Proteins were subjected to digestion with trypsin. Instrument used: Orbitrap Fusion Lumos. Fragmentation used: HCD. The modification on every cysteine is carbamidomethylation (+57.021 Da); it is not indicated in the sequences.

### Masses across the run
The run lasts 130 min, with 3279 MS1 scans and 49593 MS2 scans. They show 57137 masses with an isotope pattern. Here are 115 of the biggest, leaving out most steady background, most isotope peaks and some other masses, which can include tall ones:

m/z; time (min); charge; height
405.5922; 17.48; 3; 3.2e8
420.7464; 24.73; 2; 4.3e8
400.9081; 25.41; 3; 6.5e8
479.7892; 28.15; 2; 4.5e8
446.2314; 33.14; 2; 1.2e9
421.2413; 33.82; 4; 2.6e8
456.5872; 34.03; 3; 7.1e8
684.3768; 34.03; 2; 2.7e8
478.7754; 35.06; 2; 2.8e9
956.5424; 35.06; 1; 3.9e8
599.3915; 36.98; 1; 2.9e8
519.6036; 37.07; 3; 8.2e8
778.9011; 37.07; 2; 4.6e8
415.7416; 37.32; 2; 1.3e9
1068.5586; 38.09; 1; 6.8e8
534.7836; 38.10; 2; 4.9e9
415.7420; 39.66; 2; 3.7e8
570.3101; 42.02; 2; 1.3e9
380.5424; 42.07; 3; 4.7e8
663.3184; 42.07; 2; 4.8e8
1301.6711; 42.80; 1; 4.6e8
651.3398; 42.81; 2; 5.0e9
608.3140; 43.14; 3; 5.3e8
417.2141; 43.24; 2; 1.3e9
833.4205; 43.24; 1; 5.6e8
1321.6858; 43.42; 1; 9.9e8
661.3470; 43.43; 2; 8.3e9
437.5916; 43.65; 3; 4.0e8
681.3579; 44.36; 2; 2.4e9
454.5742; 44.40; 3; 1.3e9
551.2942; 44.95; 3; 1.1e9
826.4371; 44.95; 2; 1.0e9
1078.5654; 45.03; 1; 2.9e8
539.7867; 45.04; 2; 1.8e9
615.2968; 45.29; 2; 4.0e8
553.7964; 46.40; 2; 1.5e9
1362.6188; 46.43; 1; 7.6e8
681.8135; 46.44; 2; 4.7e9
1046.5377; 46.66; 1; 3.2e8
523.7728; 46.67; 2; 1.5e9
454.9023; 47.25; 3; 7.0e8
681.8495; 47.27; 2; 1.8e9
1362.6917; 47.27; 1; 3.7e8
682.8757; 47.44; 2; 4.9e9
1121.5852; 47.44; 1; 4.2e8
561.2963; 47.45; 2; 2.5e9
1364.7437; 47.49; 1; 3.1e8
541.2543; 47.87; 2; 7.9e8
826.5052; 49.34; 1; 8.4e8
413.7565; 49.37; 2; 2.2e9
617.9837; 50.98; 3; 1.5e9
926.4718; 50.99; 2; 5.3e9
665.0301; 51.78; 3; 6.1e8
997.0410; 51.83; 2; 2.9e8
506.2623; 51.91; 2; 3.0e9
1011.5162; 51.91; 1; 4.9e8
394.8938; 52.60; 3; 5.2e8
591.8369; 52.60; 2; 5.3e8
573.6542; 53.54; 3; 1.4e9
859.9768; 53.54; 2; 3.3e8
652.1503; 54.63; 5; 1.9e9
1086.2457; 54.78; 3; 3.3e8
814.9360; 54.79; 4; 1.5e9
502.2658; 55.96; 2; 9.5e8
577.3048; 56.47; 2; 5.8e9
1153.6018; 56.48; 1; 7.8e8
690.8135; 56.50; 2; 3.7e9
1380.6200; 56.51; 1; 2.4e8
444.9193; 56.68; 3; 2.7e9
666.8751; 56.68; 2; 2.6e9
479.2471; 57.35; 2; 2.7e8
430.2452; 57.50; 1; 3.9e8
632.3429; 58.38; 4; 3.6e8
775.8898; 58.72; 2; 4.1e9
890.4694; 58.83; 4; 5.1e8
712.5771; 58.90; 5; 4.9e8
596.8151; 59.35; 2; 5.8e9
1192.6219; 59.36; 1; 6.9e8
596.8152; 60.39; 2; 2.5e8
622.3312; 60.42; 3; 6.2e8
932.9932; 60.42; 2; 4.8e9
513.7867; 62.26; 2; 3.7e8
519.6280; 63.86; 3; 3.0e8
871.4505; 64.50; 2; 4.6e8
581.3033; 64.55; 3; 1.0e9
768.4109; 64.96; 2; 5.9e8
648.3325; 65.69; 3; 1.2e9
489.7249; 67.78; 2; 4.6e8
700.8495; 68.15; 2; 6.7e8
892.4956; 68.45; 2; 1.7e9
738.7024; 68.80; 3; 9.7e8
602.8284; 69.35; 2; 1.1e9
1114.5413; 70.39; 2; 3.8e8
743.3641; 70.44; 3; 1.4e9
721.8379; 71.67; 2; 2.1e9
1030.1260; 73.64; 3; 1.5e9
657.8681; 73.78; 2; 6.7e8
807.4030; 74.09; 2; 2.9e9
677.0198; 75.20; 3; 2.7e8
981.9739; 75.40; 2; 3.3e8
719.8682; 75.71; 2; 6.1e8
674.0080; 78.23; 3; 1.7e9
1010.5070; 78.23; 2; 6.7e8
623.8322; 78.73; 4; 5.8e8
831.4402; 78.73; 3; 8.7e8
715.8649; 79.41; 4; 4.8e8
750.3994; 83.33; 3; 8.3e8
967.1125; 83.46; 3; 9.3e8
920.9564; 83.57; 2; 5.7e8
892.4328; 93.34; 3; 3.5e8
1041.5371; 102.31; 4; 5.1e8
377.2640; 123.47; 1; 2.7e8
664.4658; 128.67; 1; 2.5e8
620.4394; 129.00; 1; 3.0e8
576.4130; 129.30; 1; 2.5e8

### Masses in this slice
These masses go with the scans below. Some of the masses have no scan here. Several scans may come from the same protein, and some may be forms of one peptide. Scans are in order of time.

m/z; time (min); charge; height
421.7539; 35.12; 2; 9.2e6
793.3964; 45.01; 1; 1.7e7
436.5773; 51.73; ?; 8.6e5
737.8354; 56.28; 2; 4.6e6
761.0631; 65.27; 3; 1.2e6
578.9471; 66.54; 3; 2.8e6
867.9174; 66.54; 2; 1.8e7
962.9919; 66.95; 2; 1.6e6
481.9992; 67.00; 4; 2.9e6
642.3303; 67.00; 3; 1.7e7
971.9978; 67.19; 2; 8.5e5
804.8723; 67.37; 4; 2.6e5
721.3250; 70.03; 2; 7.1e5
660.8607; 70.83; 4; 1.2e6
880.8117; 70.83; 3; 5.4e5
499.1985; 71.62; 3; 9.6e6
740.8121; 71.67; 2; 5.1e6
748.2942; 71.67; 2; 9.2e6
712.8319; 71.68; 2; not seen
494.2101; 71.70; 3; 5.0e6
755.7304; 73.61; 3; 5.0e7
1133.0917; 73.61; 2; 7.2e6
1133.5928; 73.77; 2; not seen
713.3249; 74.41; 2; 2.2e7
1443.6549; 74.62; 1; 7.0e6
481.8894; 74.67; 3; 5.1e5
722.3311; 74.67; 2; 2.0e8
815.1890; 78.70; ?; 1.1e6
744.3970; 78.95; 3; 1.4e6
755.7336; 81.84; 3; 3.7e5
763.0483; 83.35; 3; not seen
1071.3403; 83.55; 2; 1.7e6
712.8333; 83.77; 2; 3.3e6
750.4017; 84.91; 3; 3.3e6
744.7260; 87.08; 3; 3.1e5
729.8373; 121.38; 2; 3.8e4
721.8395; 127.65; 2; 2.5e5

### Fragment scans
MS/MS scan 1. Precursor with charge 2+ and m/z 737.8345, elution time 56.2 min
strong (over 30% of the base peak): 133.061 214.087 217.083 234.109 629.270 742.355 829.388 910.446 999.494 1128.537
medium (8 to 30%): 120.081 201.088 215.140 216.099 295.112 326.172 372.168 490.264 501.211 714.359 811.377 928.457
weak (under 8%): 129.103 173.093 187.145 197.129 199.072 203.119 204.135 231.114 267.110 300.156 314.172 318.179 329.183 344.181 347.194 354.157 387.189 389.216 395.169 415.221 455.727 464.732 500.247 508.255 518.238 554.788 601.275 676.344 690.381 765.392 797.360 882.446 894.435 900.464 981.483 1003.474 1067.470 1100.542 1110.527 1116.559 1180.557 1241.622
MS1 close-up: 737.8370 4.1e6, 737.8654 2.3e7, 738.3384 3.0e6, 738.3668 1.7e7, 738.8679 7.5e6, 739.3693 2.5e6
Likeliest peptide: FM[+15.9949]LDDM[+15.9949]SITANGK (prob. 90%)
Labelled peaks: imm. F 120.081, y1-H2O 129.103, y2 204.135, b2-CH4SO 231.114, b2 295.112, y3 318.179, y4 389.216, y5 490.264, y7 690.381, y10-CH4SO 1003.474, y10 1067.470, y11-CH4SO 1116.559, y11 1180.557

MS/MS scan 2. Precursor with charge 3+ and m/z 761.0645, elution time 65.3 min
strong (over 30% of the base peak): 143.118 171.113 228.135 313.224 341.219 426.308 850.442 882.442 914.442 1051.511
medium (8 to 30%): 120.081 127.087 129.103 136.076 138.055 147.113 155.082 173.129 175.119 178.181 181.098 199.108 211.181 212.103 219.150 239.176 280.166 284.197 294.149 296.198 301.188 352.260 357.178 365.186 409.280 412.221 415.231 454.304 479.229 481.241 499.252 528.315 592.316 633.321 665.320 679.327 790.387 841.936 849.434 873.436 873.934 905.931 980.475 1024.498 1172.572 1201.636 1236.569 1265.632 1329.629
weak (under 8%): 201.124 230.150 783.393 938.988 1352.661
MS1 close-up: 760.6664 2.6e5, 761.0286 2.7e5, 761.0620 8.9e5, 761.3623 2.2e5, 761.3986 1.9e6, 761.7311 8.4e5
Likeliest peptide: GIGLIPTVNSPGHM[+15.9949]DAILNAM[+15.9949]K (prob. 90%)
Labelled peaks: y1-H2O 129.103, a2 143.118, y1 147.113, b2 171.113, b3 228.135, y2-CH4SO 230.150, int IGL 284.197, y2 294.149, y3-CH4SO 301.188, a4 313.224, b4 341.219, y3 365.186, int PTVN 412.221, y4-CH4SO 415.231, a5 426.308, b5 454.304, y4 479.229, int PTVNS 499.252, y5-CH4SO 528.315, y5 592.316, y12-CH4SO++ 633.321, y12++ 665.320, y17-CH4SO++ 882.442, y17-NH3++ 905.931, y17++ 914.442, y12-CH4SO 1265.632, y12 1329.629, y13-CH4SO 1352.661

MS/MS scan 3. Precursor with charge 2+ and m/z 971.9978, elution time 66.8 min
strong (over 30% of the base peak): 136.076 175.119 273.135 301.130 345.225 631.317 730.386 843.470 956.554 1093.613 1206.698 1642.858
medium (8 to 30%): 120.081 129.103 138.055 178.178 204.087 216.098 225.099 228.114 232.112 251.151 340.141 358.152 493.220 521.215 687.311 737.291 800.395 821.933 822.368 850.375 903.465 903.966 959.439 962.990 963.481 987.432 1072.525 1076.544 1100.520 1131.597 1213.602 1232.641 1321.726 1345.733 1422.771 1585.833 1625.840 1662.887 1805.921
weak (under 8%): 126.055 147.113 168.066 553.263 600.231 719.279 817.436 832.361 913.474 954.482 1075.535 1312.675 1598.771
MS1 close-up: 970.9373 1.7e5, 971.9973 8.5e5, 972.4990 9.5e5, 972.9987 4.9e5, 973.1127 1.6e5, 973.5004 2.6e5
Likeliest peptide: HYGYTDLHLLVGNDGLR (prob. 99%)
Labelled peaks: imm. Y 136.076, y1 175.119, int LH 251.151, a2 273.135, b2 301.130, b3-H2O 340.141, y3 345.225, b3 358.152, a4 493.220, b4 521.215, y6 631.317, b6-H2O 719.279, y7 730.386, b6 737.291, y15++ 821.933, b7-H2O 832.361, y8 843.470, b7 850.375, y16++ 903.465, y16++ iso1 903.966, y9 956.554, a8 959.439, precursor-H2O++ 962.990, precursor-NH3++ 963.481, b8 987.432, a9 1072.525, y10 1093.613, b9 1100.520, y11 1206.698, b10 1213.602, b11 1312.675, y12 1321.726, y13 1422.771, y14 1585.833, b14 1598.771, y15-NH3 1625.840, y15 1642.858, y16 1805.921

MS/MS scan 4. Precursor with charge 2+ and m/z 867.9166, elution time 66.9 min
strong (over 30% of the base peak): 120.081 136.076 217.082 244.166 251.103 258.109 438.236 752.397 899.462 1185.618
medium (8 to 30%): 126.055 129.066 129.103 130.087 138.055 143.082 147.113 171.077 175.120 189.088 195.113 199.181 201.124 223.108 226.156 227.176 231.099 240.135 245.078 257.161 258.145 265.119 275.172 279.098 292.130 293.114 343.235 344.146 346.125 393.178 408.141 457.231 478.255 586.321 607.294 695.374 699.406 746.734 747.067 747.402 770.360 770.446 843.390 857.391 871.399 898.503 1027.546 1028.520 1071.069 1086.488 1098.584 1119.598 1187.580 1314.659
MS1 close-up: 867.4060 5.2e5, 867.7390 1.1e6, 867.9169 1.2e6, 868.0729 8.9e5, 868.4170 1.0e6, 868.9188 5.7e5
Likeliest peptide: AADYESAEQALNEVPK (prob. 99%)
Labelled peaks: y1-H2O 129.103, y1-NH3 130.087, imm. Y 136.076, b2 143.082, y1 147.113, y2-H2O 226.156, y2 244.166, b3 258.109, y3 343.235, int DYE 408.141, y5 586.321, y6 699.406, y7 770.446, y8 898.503, y9 1027.546, y10 1098.584, y11 1185.618, y12 1314.659

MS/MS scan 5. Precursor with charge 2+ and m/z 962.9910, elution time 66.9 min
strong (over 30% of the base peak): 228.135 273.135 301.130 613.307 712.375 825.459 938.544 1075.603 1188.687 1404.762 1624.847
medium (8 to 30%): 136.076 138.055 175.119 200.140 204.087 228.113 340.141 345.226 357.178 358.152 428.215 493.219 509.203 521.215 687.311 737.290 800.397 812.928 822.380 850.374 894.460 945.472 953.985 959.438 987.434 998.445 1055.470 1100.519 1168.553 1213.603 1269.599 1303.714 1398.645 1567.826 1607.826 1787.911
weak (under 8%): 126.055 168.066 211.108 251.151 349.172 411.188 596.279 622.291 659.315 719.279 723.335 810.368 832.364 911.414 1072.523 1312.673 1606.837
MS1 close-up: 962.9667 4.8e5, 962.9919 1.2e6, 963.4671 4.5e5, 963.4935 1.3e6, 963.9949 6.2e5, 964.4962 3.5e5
Relative to scan 3, this peptide measures about 18.01 Da lighter. Recurring here: that scan's b6, b7, b8, b9, b10, b11, y1 and y3. Shifted by that mass: that scan's y6 to 613.307, y7 to 712.375, y8 to 825.459, y9 to 938.544, y10 to 1075.603.
Likeliest peptide: HYGYTDLHLLVGND[-18.0106]GLR (prob. 85%); or something else (prob. 15%)
Labelled peaks: imm. Y 136.076, y1 175.119, int LH 251.151, a2 273.135, b2 301.130, b3-H2O 340.141, y3 345.226, b3 358.152, a4 493.219, b4 521.215, y6-NH3 596.279, y6 613.307, y7 712.375, b6-H2O 719.279, b6 737.290, y15++ 812.928, a7 822.380, y8 825.459, b7-H2O 832.364, b7 850.374, y16++ 894.460, y9 938.544, precursor-H2O++ 953.985, a8 959.438, b8 987.434, a9 1072.523, y10 1075.603, b9 1100.519, y11 1188.687, b10 1213.603, y12 1303.714, b11 1312.673, y13 1404.762, y14 1567.826, y15-H2O 1606.837, y15-NH3 1607.826, y15 1624.847, y16 1787.911

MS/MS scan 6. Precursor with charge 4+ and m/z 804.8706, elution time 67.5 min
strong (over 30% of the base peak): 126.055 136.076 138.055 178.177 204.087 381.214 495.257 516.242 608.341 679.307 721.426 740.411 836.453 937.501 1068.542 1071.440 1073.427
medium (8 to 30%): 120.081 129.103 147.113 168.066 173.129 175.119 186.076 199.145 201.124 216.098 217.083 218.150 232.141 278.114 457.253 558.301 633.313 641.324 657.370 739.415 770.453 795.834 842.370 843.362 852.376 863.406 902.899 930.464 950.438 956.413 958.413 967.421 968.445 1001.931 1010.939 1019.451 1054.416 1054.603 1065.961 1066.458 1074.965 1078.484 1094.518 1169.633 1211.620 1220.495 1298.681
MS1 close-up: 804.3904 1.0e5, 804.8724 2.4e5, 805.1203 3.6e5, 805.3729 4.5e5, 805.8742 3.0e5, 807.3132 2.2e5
Likeliest peptide: KGTNDYYNDPNGNHLTESQMTDLINYAK (prob. 99%)
Labelled peaks: y1-H2O 129.103, imm. Y 136.076, y1 147.113, y2-NH3 201.124, int TN 216.098, int ES 217.083, y2 218.150, int YN 278.114, y3 381.214, y4 495.257, b5 516.242, y5 608.341, y11-H2O++ 633.313, b6 679.307, y6 721.426, b14++ 795.834, y7 836.453, b7 842.370, b15++ 852.376, b16++ 902.899, y8 937.501, b8 956.413, b17-H2O++ 958.413, b17++ 967.421, b18-H2O++ 1001.931, b18++ 1010.939, b9-NH3 1054.416, b19-H2O++ 1065.961, b19-NH3++ 1066.458, y9 1068.542, b9 1071.440, b19++ 1074.965

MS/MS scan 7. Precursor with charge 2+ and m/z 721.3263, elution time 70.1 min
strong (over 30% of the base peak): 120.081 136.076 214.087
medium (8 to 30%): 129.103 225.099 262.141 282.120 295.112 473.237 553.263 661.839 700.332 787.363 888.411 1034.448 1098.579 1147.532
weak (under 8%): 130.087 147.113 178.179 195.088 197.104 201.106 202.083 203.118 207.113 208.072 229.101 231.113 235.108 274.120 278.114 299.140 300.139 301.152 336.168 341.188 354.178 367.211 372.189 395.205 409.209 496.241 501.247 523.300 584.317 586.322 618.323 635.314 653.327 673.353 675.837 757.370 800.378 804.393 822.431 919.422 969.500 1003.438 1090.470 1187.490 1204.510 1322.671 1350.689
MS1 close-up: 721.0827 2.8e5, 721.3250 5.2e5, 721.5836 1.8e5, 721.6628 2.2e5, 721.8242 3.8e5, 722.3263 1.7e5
Compared with scan 1, the neutral mass is about 33.02 Da lighter. Recurring here: scan 1's b2. Shifted by that mass: scan 1's y10 to 1034.448, y11 to 1147.532.
Likeliest peptide: FM[+15.9949]LDDMSITAN[-17.0265]GK (prob. 70%); or something else (prob. 30%)
Labelled peaks: imm. F 120.081, y1-H2O 129.103, y1-NH3 130.087, y1 147.113, b2-CH4SO 231.113, b2 295.112, y3 301.152, y4-H2O 354.178, y4 372.189, y5 473.237, y6 586.322, y7 673.353, y8-NH3 787.363, y8 804.393, y9 919.422, y10 1034.448, y11 1147.532

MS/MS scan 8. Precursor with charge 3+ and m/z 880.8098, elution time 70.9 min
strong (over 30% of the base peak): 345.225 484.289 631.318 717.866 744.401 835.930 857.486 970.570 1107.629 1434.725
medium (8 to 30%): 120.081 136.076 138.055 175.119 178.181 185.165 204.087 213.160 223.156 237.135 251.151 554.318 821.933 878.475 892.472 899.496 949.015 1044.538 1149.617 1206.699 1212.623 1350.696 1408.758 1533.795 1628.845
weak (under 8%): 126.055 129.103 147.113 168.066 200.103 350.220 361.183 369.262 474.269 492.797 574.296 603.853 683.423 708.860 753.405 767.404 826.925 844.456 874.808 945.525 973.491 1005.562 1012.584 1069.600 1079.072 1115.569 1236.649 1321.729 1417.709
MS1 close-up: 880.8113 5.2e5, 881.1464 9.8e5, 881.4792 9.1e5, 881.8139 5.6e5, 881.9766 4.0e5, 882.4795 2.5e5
Likeliest peptide: RIVDKASELGYSDVHLLLGNDGLR (prob. 99%)
Labelled peaks: imm. Y 136.076, y1 175.119, int IV-CO 185.165, int IV 213.160, int HL-CO 223.156, int VH 237.135, int HL 251.151, y3 345.225, int VHL 350.220, b3 369.262, b4 484.289, y10++ 554.318, y5 574.296, y11++ 603.853, y6 631.318, b6 683.423, b13-H2O++ 708.860, b13++ 717.866, y7 744.401, b14++ 767.404, b15-H2O++ 826.925, b15++ 835.930, y8 857.486, precursor-H2O+++ 874.808, b16++ 892.472, b8 899.496, b17++ 949.015, y9 970.570, b18++ 1005.562, b9 1012.584, b10 1069.600, y20++ 1079.072, y10 1107.629, y11 1206.699, y12 1321.729, y13 1408.758, b13-NH3 1417.709, b13 1434.725, b14 1533.795, y15 1628.845

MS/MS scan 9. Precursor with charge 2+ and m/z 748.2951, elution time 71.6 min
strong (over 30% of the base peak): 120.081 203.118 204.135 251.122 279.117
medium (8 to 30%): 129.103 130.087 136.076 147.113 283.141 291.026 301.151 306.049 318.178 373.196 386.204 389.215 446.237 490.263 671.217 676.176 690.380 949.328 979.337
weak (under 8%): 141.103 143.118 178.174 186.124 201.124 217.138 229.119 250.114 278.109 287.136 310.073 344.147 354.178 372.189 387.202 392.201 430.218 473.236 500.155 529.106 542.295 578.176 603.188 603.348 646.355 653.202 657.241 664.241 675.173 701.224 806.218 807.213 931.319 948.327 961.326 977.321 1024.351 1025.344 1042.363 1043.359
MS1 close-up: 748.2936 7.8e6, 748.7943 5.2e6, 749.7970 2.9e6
Against scan 1, this peptide measures about 20.92 Da heavier. Shared peaks include scan 1's y2, y3, y4, y5 and y7.
Likeliest peptide: FMLDDMSITANGK with an iron(III) ion in place of three protons (+52.911 Da); the site is not settled (prob. 90%)
Labelled peaks: imm. F 120.081, y1-H2O 129.103, y1-NH3 130.087, y1 147.113, y2-H2O 186.124, int SI 201.124, y2 204.135, int LD 229.119, a2 251.122, b2 279.117, int TAN 287.136, y3-NH3 301.151, y3 318.178, y4-NH3 372.189, y4 389.215, b3 392.201, y5-NH3 473.236, y5 490.263, y6 603.348, b5 675.173, y7 690.380

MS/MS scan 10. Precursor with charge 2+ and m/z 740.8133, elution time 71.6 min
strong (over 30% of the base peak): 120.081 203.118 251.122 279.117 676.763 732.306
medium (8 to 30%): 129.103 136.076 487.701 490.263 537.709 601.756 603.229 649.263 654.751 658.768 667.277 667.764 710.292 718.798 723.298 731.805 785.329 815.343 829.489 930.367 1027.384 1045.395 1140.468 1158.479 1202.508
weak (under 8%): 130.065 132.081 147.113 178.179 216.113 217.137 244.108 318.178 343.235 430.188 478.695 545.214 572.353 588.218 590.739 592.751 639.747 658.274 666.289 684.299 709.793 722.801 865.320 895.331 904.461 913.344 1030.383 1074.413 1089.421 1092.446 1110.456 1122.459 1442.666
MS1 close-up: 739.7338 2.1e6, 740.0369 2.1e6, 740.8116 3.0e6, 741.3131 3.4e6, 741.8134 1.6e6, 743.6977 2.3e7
Relative to scan 9, the neutral mass is about 14.96 Da lighter. Recurring here: scan 9's b2, y1, y3 and y5.
Likeliest peptide: FMLDDMSITANGK with a calcium ion in place of two protons (+37.947 Da); the site is not settled (prob. 90%)
Labelled peaks: imm. F 120.081, y1-H2O 129.103, y1 147.113, a2 251.122, b2 279.117, y3 318.178, y9-H2O++ 478.695, y9++ 487.701, y5 490.263, y10++ 545.214, y11-H2O++ 592.751, y11++ 601.756, y12-H2O++ 658.274, y12-NH3++ 658.768, y12++ 667.277, precursor-H2O++ 731.805, precursor-H2O++ iso1 732.306, y10 1089.421, y11 1202.508

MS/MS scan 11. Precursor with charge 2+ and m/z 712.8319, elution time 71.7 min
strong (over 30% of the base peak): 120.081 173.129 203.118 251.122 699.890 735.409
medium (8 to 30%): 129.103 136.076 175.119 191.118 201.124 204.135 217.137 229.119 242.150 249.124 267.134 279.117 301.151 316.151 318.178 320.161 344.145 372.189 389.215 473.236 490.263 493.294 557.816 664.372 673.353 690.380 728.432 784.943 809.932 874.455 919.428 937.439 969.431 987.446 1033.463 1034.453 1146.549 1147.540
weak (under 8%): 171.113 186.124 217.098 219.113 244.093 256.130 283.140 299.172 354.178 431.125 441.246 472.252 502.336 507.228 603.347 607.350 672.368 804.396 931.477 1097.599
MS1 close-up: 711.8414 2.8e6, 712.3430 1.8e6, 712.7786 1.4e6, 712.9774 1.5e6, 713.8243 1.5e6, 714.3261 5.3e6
Compared with scan 1, this peptide measures about 50.01 Da lighter. Recurring here: that scan's y2, y3, y4, y5 and y7.
Likeliest peptide: FMLDD[-18.0106]MSITANGK (prob. 70%); or FMLD[-18.0106]DMSITANGK (prob. 15%); or something else (prob. 15%)
The doubt is over which residue is modified.
Labelled peaks for the first candidate: imm. F 120.081, y1-H2O 129.103, y2-H2O 186.124, y2 204.135, a2 251.122, b2 279.117, y3-NH3 301.151, y3 318.178, y4-NH3 372.189, y4 389.215, int DD[-18.0106]MS 431.125, y5-H2O 472.252, y5-NH3 473.236, y5 490.263, b4 507.228, y6 603.347, y7-H2O 672.368, y7-NH3 673.353, y7 690.380, y8-NH3 804.396, y10 1033.463, y11 1146.549

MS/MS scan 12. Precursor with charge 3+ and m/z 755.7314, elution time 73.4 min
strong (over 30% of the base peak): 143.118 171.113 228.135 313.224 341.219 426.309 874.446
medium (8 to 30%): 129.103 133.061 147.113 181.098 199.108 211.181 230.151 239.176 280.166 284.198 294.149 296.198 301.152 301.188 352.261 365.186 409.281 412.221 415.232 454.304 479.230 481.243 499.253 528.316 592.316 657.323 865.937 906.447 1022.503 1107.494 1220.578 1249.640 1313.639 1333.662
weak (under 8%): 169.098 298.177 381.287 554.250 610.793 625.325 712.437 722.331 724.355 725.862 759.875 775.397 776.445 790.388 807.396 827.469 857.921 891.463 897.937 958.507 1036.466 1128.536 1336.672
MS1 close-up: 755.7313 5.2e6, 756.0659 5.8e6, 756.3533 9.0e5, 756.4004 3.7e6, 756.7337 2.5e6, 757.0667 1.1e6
Against scan 2, the neutral mass is about 16.00 Da lighter. Shared peaks include that scan's b3, b4, b5, y1, y2, y3, y4 and y5. Moved by the same mass, divided by the ion's charge: that scan's y12 to 1313.639, y12++ to 657.323, y17++ to 906.447.
Likeliest peptide: GIGLIPTVNSPGHMDAILNAM[+15.9949]K (prob. 99%)
Labelled peaks: y1-H2O 129.103, a2 143.118, y1 147.113, b2 171.113, int PT-H2O 181.098, int PT 199.108, b3 228.135, y2-CH4SO 230.151, int PTV-H2O 280.166, int IGL 284.198, y2 294.149, int PTV 298.177, int VNS 301.152, y3-CH4SO 301.188, a4 313.224, b4 341.219, y3 365.186, int PTVN 412.221, y4-CH4SO 415.232, a5 426.309, b5 454.304, y4 479.230, int PTVNS 499.253, y5-CH4SO 528.316, y5 592.316, y12-CH4SO++ 625.325, y12++ 657.323, y7-CH4SO 712.437, y15-CH4SO++ 775.397, y15++ 807.396, y8-CH4SO 827.469, y16++ 857.921, y17-CH4SO++ 874.446, y8 891.463, y17-NH3++ 897.937, y17++ 906.447, y9-CH4SO 958.507, y9 1022.503, y12-CH4SO 1249.640, y12 1313.639, y13-CH4SO 1336.672

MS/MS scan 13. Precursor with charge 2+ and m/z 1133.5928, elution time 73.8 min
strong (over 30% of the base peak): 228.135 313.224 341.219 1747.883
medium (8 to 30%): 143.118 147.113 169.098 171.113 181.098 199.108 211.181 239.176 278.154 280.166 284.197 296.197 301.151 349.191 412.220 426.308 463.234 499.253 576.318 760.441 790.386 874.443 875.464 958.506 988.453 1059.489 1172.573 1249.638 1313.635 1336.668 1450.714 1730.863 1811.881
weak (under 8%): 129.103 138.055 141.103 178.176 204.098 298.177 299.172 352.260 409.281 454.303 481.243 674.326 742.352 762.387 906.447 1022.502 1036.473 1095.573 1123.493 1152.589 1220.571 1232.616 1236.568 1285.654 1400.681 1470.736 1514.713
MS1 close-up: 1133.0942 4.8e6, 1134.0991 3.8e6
Likeliest peptide: GIGLIPTVNSPGHM[+15.9949]DAILNAMK isolated at M+1 (prob. 98%)
Labelled peaks: y1-H2O 129.103, a2 143.118, y1 147.113, b2 171.113, int PT-H2O 181.098, int PT 199.108, b3 228.135, y2 278.154, int PTV-H2O 280.166, int IGL 284.197, int PTV 298.177, int LNA 299.172, int VNS 301.151, a4 313.224, b4 341.219, y3 349.191, int PTVN 412.220, a5 426.308, b5 454.303, y4 463.234, int PTVNS 499.253, y5 576.318, y7 760.441, y17-CH4SO++ 874.443, y8 875.464, y17++ 906.447, y9-CH4SO 958.506, y9 1022.502, y21-H2O++ 1095.573, y11-CH4SO 1152.589, y12-CH4SO 1249.638, y12 1313.635, y13-CH4SO 1336.668, y13 1400.681, y14-CH4SO 1450.714, y14 1514.713, y17-CH4SO 1747.883, y17 1811.881

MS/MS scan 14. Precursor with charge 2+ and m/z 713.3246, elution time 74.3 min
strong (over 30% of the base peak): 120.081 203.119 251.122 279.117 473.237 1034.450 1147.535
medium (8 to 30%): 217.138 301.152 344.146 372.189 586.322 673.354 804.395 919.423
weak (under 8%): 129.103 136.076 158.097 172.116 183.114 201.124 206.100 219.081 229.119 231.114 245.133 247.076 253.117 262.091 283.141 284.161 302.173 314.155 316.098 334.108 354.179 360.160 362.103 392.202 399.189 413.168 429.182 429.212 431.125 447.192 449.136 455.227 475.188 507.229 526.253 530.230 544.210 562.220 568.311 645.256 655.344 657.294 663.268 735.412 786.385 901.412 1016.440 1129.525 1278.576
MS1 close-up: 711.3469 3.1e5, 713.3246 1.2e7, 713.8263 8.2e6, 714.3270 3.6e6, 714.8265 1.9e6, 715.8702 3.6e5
Relative to scan 10, this peptide measures about 54.98 Da lighter. The peaks in common include scan 10's b2. Shifted by that mass: that scan's y10 to 1034.450, y11 to 1147.535.
Likeliest peptide: FMLDDMSITAN[-17.0265]GK (prob. 75%); or something else (prob. 25%)
Labelled peaks: imm. F 120.081, y1-H2O 129.103, int SI-H2O 183.114, int SI 201.124, int ML-CO 217.138, int MS 219.081, int LD 229.119, int ML 245.133, int DM 247.076, a2 251.122, b2 279.117, y3-H2O 283.141, int SIT-H2O 284.161, y3 301.152, int SIT 302.173, int DMS-H2O 316.098, int DMS 334.108, int LDD 344.146, y4-H2O 354.179, int MLD 360.160, int DDM 362.103, y4 372.189, b3 392.202, int DMSI 447.192, int DDMS 449.136, y5-H2O 455.227, y5 473.237, int MLDD 475.188, b4 507.229, y6-H2O 568.311, y6 586.322, y7-H2O 655.344, y7 673.354, y8-H2O 786.385, y8 804.395, y9-H2O 901.412, y9 919.423, y10-H2O 1016.440, y10 1034.450, y11-H2O 1129.525, y11 1147.535, y12 1278.576

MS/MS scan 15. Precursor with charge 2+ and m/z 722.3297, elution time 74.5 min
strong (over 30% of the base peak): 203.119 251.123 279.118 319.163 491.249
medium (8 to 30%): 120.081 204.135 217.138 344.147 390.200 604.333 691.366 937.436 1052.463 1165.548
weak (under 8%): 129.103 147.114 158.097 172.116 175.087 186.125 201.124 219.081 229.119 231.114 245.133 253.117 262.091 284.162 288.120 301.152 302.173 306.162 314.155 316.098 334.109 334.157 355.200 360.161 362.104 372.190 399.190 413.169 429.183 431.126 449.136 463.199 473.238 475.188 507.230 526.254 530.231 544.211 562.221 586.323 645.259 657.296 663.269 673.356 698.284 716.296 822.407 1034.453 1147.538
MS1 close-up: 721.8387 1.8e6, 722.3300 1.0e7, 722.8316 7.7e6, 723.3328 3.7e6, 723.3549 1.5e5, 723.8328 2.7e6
Against scan 10, the neutral mass is about 36.97 Da lighter. The peaks in common include scan 10's b2 and y1. Moved by the same mass: that scan's y10 to 1052.463, y11 to 1165.548.
Likeliest peptide: FMLDDMSITAN[+0.9840]GK (prob. 99%)
Labelled peaks: imm. F 120.081, y1-H2O 129.103, y1 147.114, y2-H2O 186.125, int SI 201.124, y2 204.135, int ML-CO 217.138, int MS 219.081, int LD 229.119, int ML 245.133, a2 251.123, b2 279.118, int SIT-H2O 284.162, int TAN[+0.9840] 288.120, y3-H2O 301.152, int SIT 302.173, int DMS-H2O 316.098, y3 319.163, int DMS 334.109, int LDD 344.147, int MLD 360.161, int DDM 362.104, y4-H2O 372.190, y4 390.200, int DDMS 449.136, y5-H2O 473.238, int MLDD 475.188, y5 491.249, b4 507.230, y6-H2O 586.323, y6 604.333, y7-H2O 673.356, y7 691.366, y8 822.407, y9 937.436, y10-H2O 1034.453, y10 1052.463, y11-H2O 1147.538, y11 1165.548

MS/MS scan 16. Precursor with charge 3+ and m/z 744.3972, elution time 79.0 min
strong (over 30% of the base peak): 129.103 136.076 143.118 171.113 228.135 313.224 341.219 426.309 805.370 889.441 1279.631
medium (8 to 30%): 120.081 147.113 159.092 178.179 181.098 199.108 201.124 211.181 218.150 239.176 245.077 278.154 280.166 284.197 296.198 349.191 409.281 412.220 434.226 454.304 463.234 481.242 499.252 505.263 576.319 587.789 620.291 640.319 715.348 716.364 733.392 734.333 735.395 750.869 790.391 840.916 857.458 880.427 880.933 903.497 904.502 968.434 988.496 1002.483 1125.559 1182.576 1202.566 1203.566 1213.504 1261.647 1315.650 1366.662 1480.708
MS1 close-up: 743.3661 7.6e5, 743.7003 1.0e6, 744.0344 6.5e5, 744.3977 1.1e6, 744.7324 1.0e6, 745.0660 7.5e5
Compared with scan 12, the neutral mass is about 34.00 Da lighter. Recurring here: scan 12's b2, b3, b4, b5 and y1. Moved by the same mass, divided by the ion's charge: scan 12's y8 to 857.458, y9 to 988.496, y12 to 1279.631, y12++ to 640.319, y15++ to 790.391.
Likeliest peptide: GIGLIPTVNSPGHMD[-18.0106]AILNAMK (prob. 85%); or something else (prob. 15%)
Labelled peaks: y1-H2O 129.103, a2 143.118, y1 147.113, b2 171.113, int PT-H2O 181.098, int PT 199.108, int TV 201.124, b3 228.135, y2 278.154, int IGL 284.197, a4 313.224, b4 341.219, y3 349.191, int PTVN 412.220, a5 426.309, b5 454.304, y4 463.234, int PTVNS 499.252, y5 576.319, y12++ 640.319, y15++ 790.391, y16++ 840.916, y8 857.458, y17-NH3++ 880.933, y17++ 889.441, y9 988.496, y10 1125.559, y11 1182.576, y12 1279.631, y13 1366.662, y14 1480.708

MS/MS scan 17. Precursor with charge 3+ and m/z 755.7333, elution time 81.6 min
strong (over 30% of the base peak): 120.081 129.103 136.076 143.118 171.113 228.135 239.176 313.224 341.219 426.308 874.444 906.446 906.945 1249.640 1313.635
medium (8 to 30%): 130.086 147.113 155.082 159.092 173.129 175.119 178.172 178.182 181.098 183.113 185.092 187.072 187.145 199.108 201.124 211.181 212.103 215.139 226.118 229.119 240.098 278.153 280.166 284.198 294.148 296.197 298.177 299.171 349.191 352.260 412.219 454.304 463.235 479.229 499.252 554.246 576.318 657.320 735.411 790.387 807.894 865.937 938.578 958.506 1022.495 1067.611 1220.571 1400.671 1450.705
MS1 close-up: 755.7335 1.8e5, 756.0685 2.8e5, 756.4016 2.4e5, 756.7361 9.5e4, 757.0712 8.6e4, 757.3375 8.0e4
The same precursor as scan 12, but 8 min later. A modification may sit on another residue here, which would move the fragments between the two sites. The peaks in common include that scan's b3, b4, b5, y1, y9, y12, y12++ and y17++.
Likeliest peptide: GIGLIPTVNSPGHM[+15.9949]DAILNAMK (prob. 99%)
Labelled peaks: y1-H2O 129.103, y1-NH3 130.086, a2 143.118, y1 147.113, b2 171.113, b3 228.135, y2 278.153, int PTV-H2O 280.166, int IGL 284.198, int PTV 298.177, int LNA 299.171, a4 313.224, b4 341.219, y3 349.191, int PTVN 412.219, a5 426.308, b5 454.304, y4 463.235, int PTVNS 499.252, y5 576.318, y12++ 657.320, y17-CH4SO++ 874.444, y17++ 906.446, y17++ iso1 906.945, y9-CH4SO 958.506, y9 1022.495, y12-CH4SO 1249.640, y12 1313.635, y13 1400.671, y14-CH4SO 1450.705

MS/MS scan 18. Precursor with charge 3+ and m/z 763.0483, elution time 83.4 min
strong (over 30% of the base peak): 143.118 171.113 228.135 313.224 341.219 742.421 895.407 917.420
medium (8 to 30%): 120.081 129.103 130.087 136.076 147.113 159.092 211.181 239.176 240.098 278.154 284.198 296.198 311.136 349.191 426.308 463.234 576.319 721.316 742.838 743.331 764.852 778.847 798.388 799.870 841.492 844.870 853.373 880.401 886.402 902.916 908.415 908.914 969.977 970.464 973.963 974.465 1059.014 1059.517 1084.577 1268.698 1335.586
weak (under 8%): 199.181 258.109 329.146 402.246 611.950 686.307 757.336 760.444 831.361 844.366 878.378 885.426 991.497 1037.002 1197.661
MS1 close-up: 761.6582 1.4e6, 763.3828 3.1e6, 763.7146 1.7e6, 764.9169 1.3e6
Compared with scan 2, this peptide measures about 5.95 Da heavier. Recurring here: that scan's b2, b3, b4 and y1. Moved by the same mass, divided by the ion's charge: scan 2's y12 to 1335.586, y17++ to 917.420.
Likeliest peptide: GIGLIPTVNSPGHMDAILNAMK with a calcium ion in place of two protons (+37.947 Da) (unlocalised) (prob. 90%)
Labelled peaks: y1-H2O 129.103, y1-NH3 130.087, a2 143.118, y1 147.113, b2 171.113, b3 228.135, y2 278.154, int IGL 284.198, a4 313.224, b4 341.219, y3 349.191, y4 463.234, y5 576.319, y7 760.444, b16++ 799.870, y8-H2O 895.407, y17-H2O++ 908.415, y17-NH3++ 908.914, y17++ 917.420, b19++ 969.977, y18++ 973.963, y18++ iso1 974.465, y20++ 1059.014, y20++ iso1 1059.517, y12 1335.586

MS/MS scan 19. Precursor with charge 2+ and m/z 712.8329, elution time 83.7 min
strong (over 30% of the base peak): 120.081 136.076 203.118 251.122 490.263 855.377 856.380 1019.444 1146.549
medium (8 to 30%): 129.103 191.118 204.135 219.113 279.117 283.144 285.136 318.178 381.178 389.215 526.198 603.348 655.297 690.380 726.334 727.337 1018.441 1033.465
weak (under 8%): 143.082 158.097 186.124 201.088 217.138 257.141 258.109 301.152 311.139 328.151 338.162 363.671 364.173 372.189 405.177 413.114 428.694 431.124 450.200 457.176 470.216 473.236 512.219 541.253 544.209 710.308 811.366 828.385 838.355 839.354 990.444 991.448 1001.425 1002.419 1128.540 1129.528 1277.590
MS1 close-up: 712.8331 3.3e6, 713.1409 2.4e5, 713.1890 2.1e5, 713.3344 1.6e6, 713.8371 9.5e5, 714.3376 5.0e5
Likeliest peptide: FMLDD[-18.0106]MSITANGK (prob. 45%); or FMLD[-18.0106]DMSITANGK (prob. 40%)
The doubt is over which residue is modified.
Labelled peaks for the first candidate: imm. F 120.081, y1-H2O 129.103, y2-H2O 186.124, y2 204.135, a2 251.122, b2 279.117, y3-NH3 301.152, y3 318.178, y4-NH3 372.189, y4 389.215, int DD[-18.0106]MS 431.124, int MLDD[-18.0106] 457.176, y5-NH3 473.236, y5 490.263, y6 603.348, y7 690.380, b9-H2O 1018.441, y10 1033.465, y11-H2O 1128.540, y11-NH3 1129.528, y11 1146.549, y12 1277.590

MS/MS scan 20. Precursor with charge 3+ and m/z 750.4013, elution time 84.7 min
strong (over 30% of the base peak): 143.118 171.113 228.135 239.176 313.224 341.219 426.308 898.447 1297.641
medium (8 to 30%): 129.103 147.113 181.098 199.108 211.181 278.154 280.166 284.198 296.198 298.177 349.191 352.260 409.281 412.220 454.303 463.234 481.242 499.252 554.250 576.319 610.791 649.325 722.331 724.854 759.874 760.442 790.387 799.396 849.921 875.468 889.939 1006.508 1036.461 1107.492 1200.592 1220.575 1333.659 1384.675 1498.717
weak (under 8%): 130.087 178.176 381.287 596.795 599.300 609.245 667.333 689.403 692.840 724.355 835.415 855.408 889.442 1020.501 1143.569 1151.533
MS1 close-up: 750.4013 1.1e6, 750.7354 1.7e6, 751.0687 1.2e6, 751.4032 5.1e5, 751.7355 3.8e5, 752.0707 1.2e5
Against scan 12, the neutral mass is about 15.99 Da lighter. Shared peaks include scan 12's b2, b3, b4, b5 and y1. Shifted by that mass: scan 12's y2 to 278.154, y3 to 349.191, y4 to 463.234, y5 to 576.319, y8 to 875.468.
Likeliest peptide: GIGLIPTVNSPGHMDAILNAMK (prob. 99%)
Labelled peaks: y1-H2O 129.103, y1-NH3 130.087, a2 143.118, y1 147.113, b2 171.113, int PT-H2O 181.098, int PT 199.108, b3 228.135, y2 278.154, int PTV-H2O 280.166, int IGL 284.198, int PTV 298.177, a4 313.224, b4 341.219, y3 349.191, int PTVN 412.220, a5 426.308, b5 454.303, y4 463.234, int PTVNS 499.252, y5 576.319, int PGHMDA 609.245, y12++ 649.325, y6 689.403, y13++ 692.840, y7 760.442, y15-H2O++ 790.387, y15++ 799.396, y16++ 849.921, y8 875.468, y17-H2O++ 889.442, y17-NH3++ 889.939, y17++ 898.447, y9 1006.508, y10 1143.569, y11 1200.592, y12 1297.641, y13 1384.675, y14 1498.717

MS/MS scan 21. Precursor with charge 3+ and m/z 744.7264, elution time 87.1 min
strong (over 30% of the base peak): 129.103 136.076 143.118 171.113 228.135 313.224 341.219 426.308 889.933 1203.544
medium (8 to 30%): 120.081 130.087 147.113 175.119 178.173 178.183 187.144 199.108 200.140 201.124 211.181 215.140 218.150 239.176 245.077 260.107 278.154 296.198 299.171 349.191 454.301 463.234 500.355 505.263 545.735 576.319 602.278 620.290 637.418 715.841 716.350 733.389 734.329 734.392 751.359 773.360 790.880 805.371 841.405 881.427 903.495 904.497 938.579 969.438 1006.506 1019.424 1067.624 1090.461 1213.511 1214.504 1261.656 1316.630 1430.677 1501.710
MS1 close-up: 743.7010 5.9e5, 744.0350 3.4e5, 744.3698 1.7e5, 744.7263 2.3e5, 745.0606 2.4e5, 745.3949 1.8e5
Against scan 20, the neutral mass is about 17.02 Da lighter. Recurring here: scan 20's b4, b5, y1, y2, y3, y4, y5 and y9. Moved by the same mass, divided by the ion's charge: scan 20's y15++ to 790.880, y16++ to 841.405, y17++ to 889.933.
Likeliest peptide: GIGLIPTVN[-17.0265]SPGHMDAILNAMK (prob. 65%); or something else (prob. 35%)
Labelled peaks: y1-H2O 129.103, y1-NH3 130.087, a2 143.118, y1 147.113, b2 171.113, a3 200.140, b3 228.135, y2 278.154, int LNA 299.171, a4 313.224, b4 341.219, y3 349.191, a5 426.308, b5 454.301, y4 463.234, y5 576.319, y15++ 790.880, y16++ 841.405, y17-NH3++ 881.427, y17++ 889.933, y9 1006.506

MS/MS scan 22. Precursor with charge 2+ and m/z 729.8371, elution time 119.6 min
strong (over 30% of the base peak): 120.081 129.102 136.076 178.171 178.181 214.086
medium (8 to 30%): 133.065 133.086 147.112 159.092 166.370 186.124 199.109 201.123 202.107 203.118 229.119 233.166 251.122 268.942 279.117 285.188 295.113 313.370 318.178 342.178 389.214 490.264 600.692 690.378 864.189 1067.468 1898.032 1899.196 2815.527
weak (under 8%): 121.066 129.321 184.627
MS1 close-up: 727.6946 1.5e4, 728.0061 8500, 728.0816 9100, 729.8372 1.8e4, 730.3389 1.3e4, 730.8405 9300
Compared with scan 1, the neutral mass is about 15.99 Da lighter. Shared peaks include scan 1's y3, y4, y5, y7 and y10. Moved by the same mass: that scan's b2 to 279.117.
Likeliest peptide: FMLDDM[+15.9949]SITANGK (prob. 98%)
Labelled peaks: imm. F 120.081, y1-H2O 129.102, y1 147.112, y2-H2O 186.124, a2 251.122, b2 279.117, y3 318.178, y4 389.214, y5 490.264, y7 690.378, y10 1067.468

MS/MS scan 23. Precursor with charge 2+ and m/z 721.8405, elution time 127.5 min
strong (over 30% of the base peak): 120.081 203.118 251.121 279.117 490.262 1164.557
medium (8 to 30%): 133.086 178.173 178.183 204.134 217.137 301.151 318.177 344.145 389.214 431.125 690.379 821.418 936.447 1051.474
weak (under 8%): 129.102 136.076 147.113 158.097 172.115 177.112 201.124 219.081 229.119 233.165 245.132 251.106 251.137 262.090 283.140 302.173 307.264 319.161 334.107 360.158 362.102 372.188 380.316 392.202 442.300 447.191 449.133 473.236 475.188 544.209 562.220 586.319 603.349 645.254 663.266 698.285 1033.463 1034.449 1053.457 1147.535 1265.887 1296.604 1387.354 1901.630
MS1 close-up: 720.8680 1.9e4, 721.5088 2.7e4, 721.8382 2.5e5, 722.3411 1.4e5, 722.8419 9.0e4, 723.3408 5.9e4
Relative to scan 15, the neutral mass is about 0.98 Da lighter. Shared peaks include that scan's b2, y1 and y2. Moved by the same mass: that scan's y3 to 318.177, y4 to 389.214, y5 to 490.262, y6 to 603.349, y7 to 690.379.
Likeliest peptide: FMLDDMSITANGK (prob. 99%)
Labelled peaks: imm. F 120.081, y1-H2O 129.102, y1 147.113, int SI 201.124, y2 204.134, int ML-CO 217.137, int MS 219.081, int LD 229.119, int ML 245.132, a2 251.121, b2 279.117, y3-NH3 301.151, int SIT 302.173, y3 318.177, int DMS 334.107, int LDD 344.145, int MLD 360.158, int DDM 362.102, y4-NH3 372.188, y4 389.214, b3 392.202, int DMSI 447.191, int DDMS 449.133, y5-NH3 473.236, int MLDD 475.188, y5 490.262, y6-NH3 586.319, y6 603.349, y7 690.379, y8 821.418, y9 936.447, y10-H2O 1033.463, y10-NH3 1034.449, y10 1051.474, y11-NH3 1147.535, y11 1164.557

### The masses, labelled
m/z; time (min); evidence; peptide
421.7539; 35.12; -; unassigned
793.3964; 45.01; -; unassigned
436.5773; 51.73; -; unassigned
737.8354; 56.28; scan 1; FM[+15.9949]LDDM[+15.9949]SITANGK
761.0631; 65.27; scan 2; GIGLIPTVNSPGHM[+15.9949]DAILNAM[+15.9949]K
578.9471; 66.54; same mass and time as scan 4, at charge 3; AADYESAEQALNEVPK
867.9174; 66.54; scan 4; AADYESAEQALNEVPK
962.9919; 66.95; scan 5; HYGYTDLHLLVGND[-18.0106]GLR
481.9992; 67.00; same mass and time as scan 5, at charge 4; HYGYTDLHLLVGND[-18.0106]GLR
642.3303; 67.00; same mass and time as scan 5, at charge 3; HYGYTDLHLLVGND[-18.0106]GLR
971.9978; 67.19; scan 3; HYGYTDLHLLVGNDGLR
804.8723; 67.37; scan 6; KGTNDYYNDPNGNHLTESQMTDLINYAK
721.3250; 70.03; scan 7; FM[+15.9949]LDDMSITAN[-17.0265]GK (uncertain)
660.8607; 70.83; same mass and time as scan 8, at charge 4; RIVDKASELGYSDVHLLLGNDGLR
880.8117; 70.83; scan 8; RIVDKASELGYSDVHLLLGNDGLR
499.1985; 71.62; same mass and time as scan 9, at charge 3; FMLDDMSITANGK with an iron(III) ion in place of three protons (+52.911 Da) (unlocalised)
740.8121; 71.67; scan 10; FMLDDMSITANGK with a calcium ion in place of two protons (+37.947 Da); the site is not settled
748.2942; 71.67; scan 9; FMLDDMSITANGK with an iron(III) ion in place of three protons (+52.911 Da); the site is not settled
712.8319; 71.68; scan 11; FMLDD[-18.0106]MSITANGK (site uncertain)
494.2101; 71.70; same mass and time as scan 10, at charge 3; FMLDDMSITANGK with a calcium ion in place of two protons (+37.947 Da); the site is not settled
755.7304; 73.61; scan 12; GIGLIPTVNSPGHMDAILNAM[+15.9949]K
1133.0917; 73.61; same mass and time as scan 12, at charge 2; GIGLIPTVNSPGHMDAILNAM[+15.9949]K
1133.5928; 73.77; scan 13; GIGLIPTVNSPGHM[+15.9949]DAILNAMK isolated at M+1
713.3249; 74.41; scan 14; FMLDDMSITAN[-17.0265]GK (uncertain)
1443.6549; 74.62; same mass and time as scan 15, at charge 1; FMLDDMSITAN[+0.9840]GK
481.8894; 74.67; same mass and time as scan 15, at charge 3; FMLDDMSITAN[+0.9840]GK
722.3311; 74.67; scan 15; FMLDDMSITAN[+0.9840]GK
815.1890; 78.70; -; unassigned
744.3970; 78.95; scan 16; GIGLIPTVNSPGHMD[-18.0106]AILNAMK
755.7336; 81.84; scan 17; GIGLIPTVNSPGHM[+15.9949]DAILNAMK
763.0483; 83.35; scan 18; GIGLIPTVNSPGHMDAILNAMK + a calcium ion in place of two protons (+37.947 Da) (site open)
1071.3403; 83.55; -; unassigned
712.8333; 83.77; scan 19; FMLDD[-18.0106]MSITANGK (site uncertain)
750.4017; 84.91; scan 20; GIGLIPTVNSPGHMDAILNAMK
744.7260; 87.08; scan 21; GIGLIPTVN[-17.0265]SPGHMDAILNAMK (uncertain)
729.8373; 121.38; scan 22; FMLDDM[+15.9949]SITANGK
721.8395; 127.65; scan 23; FMLDDMSITANGK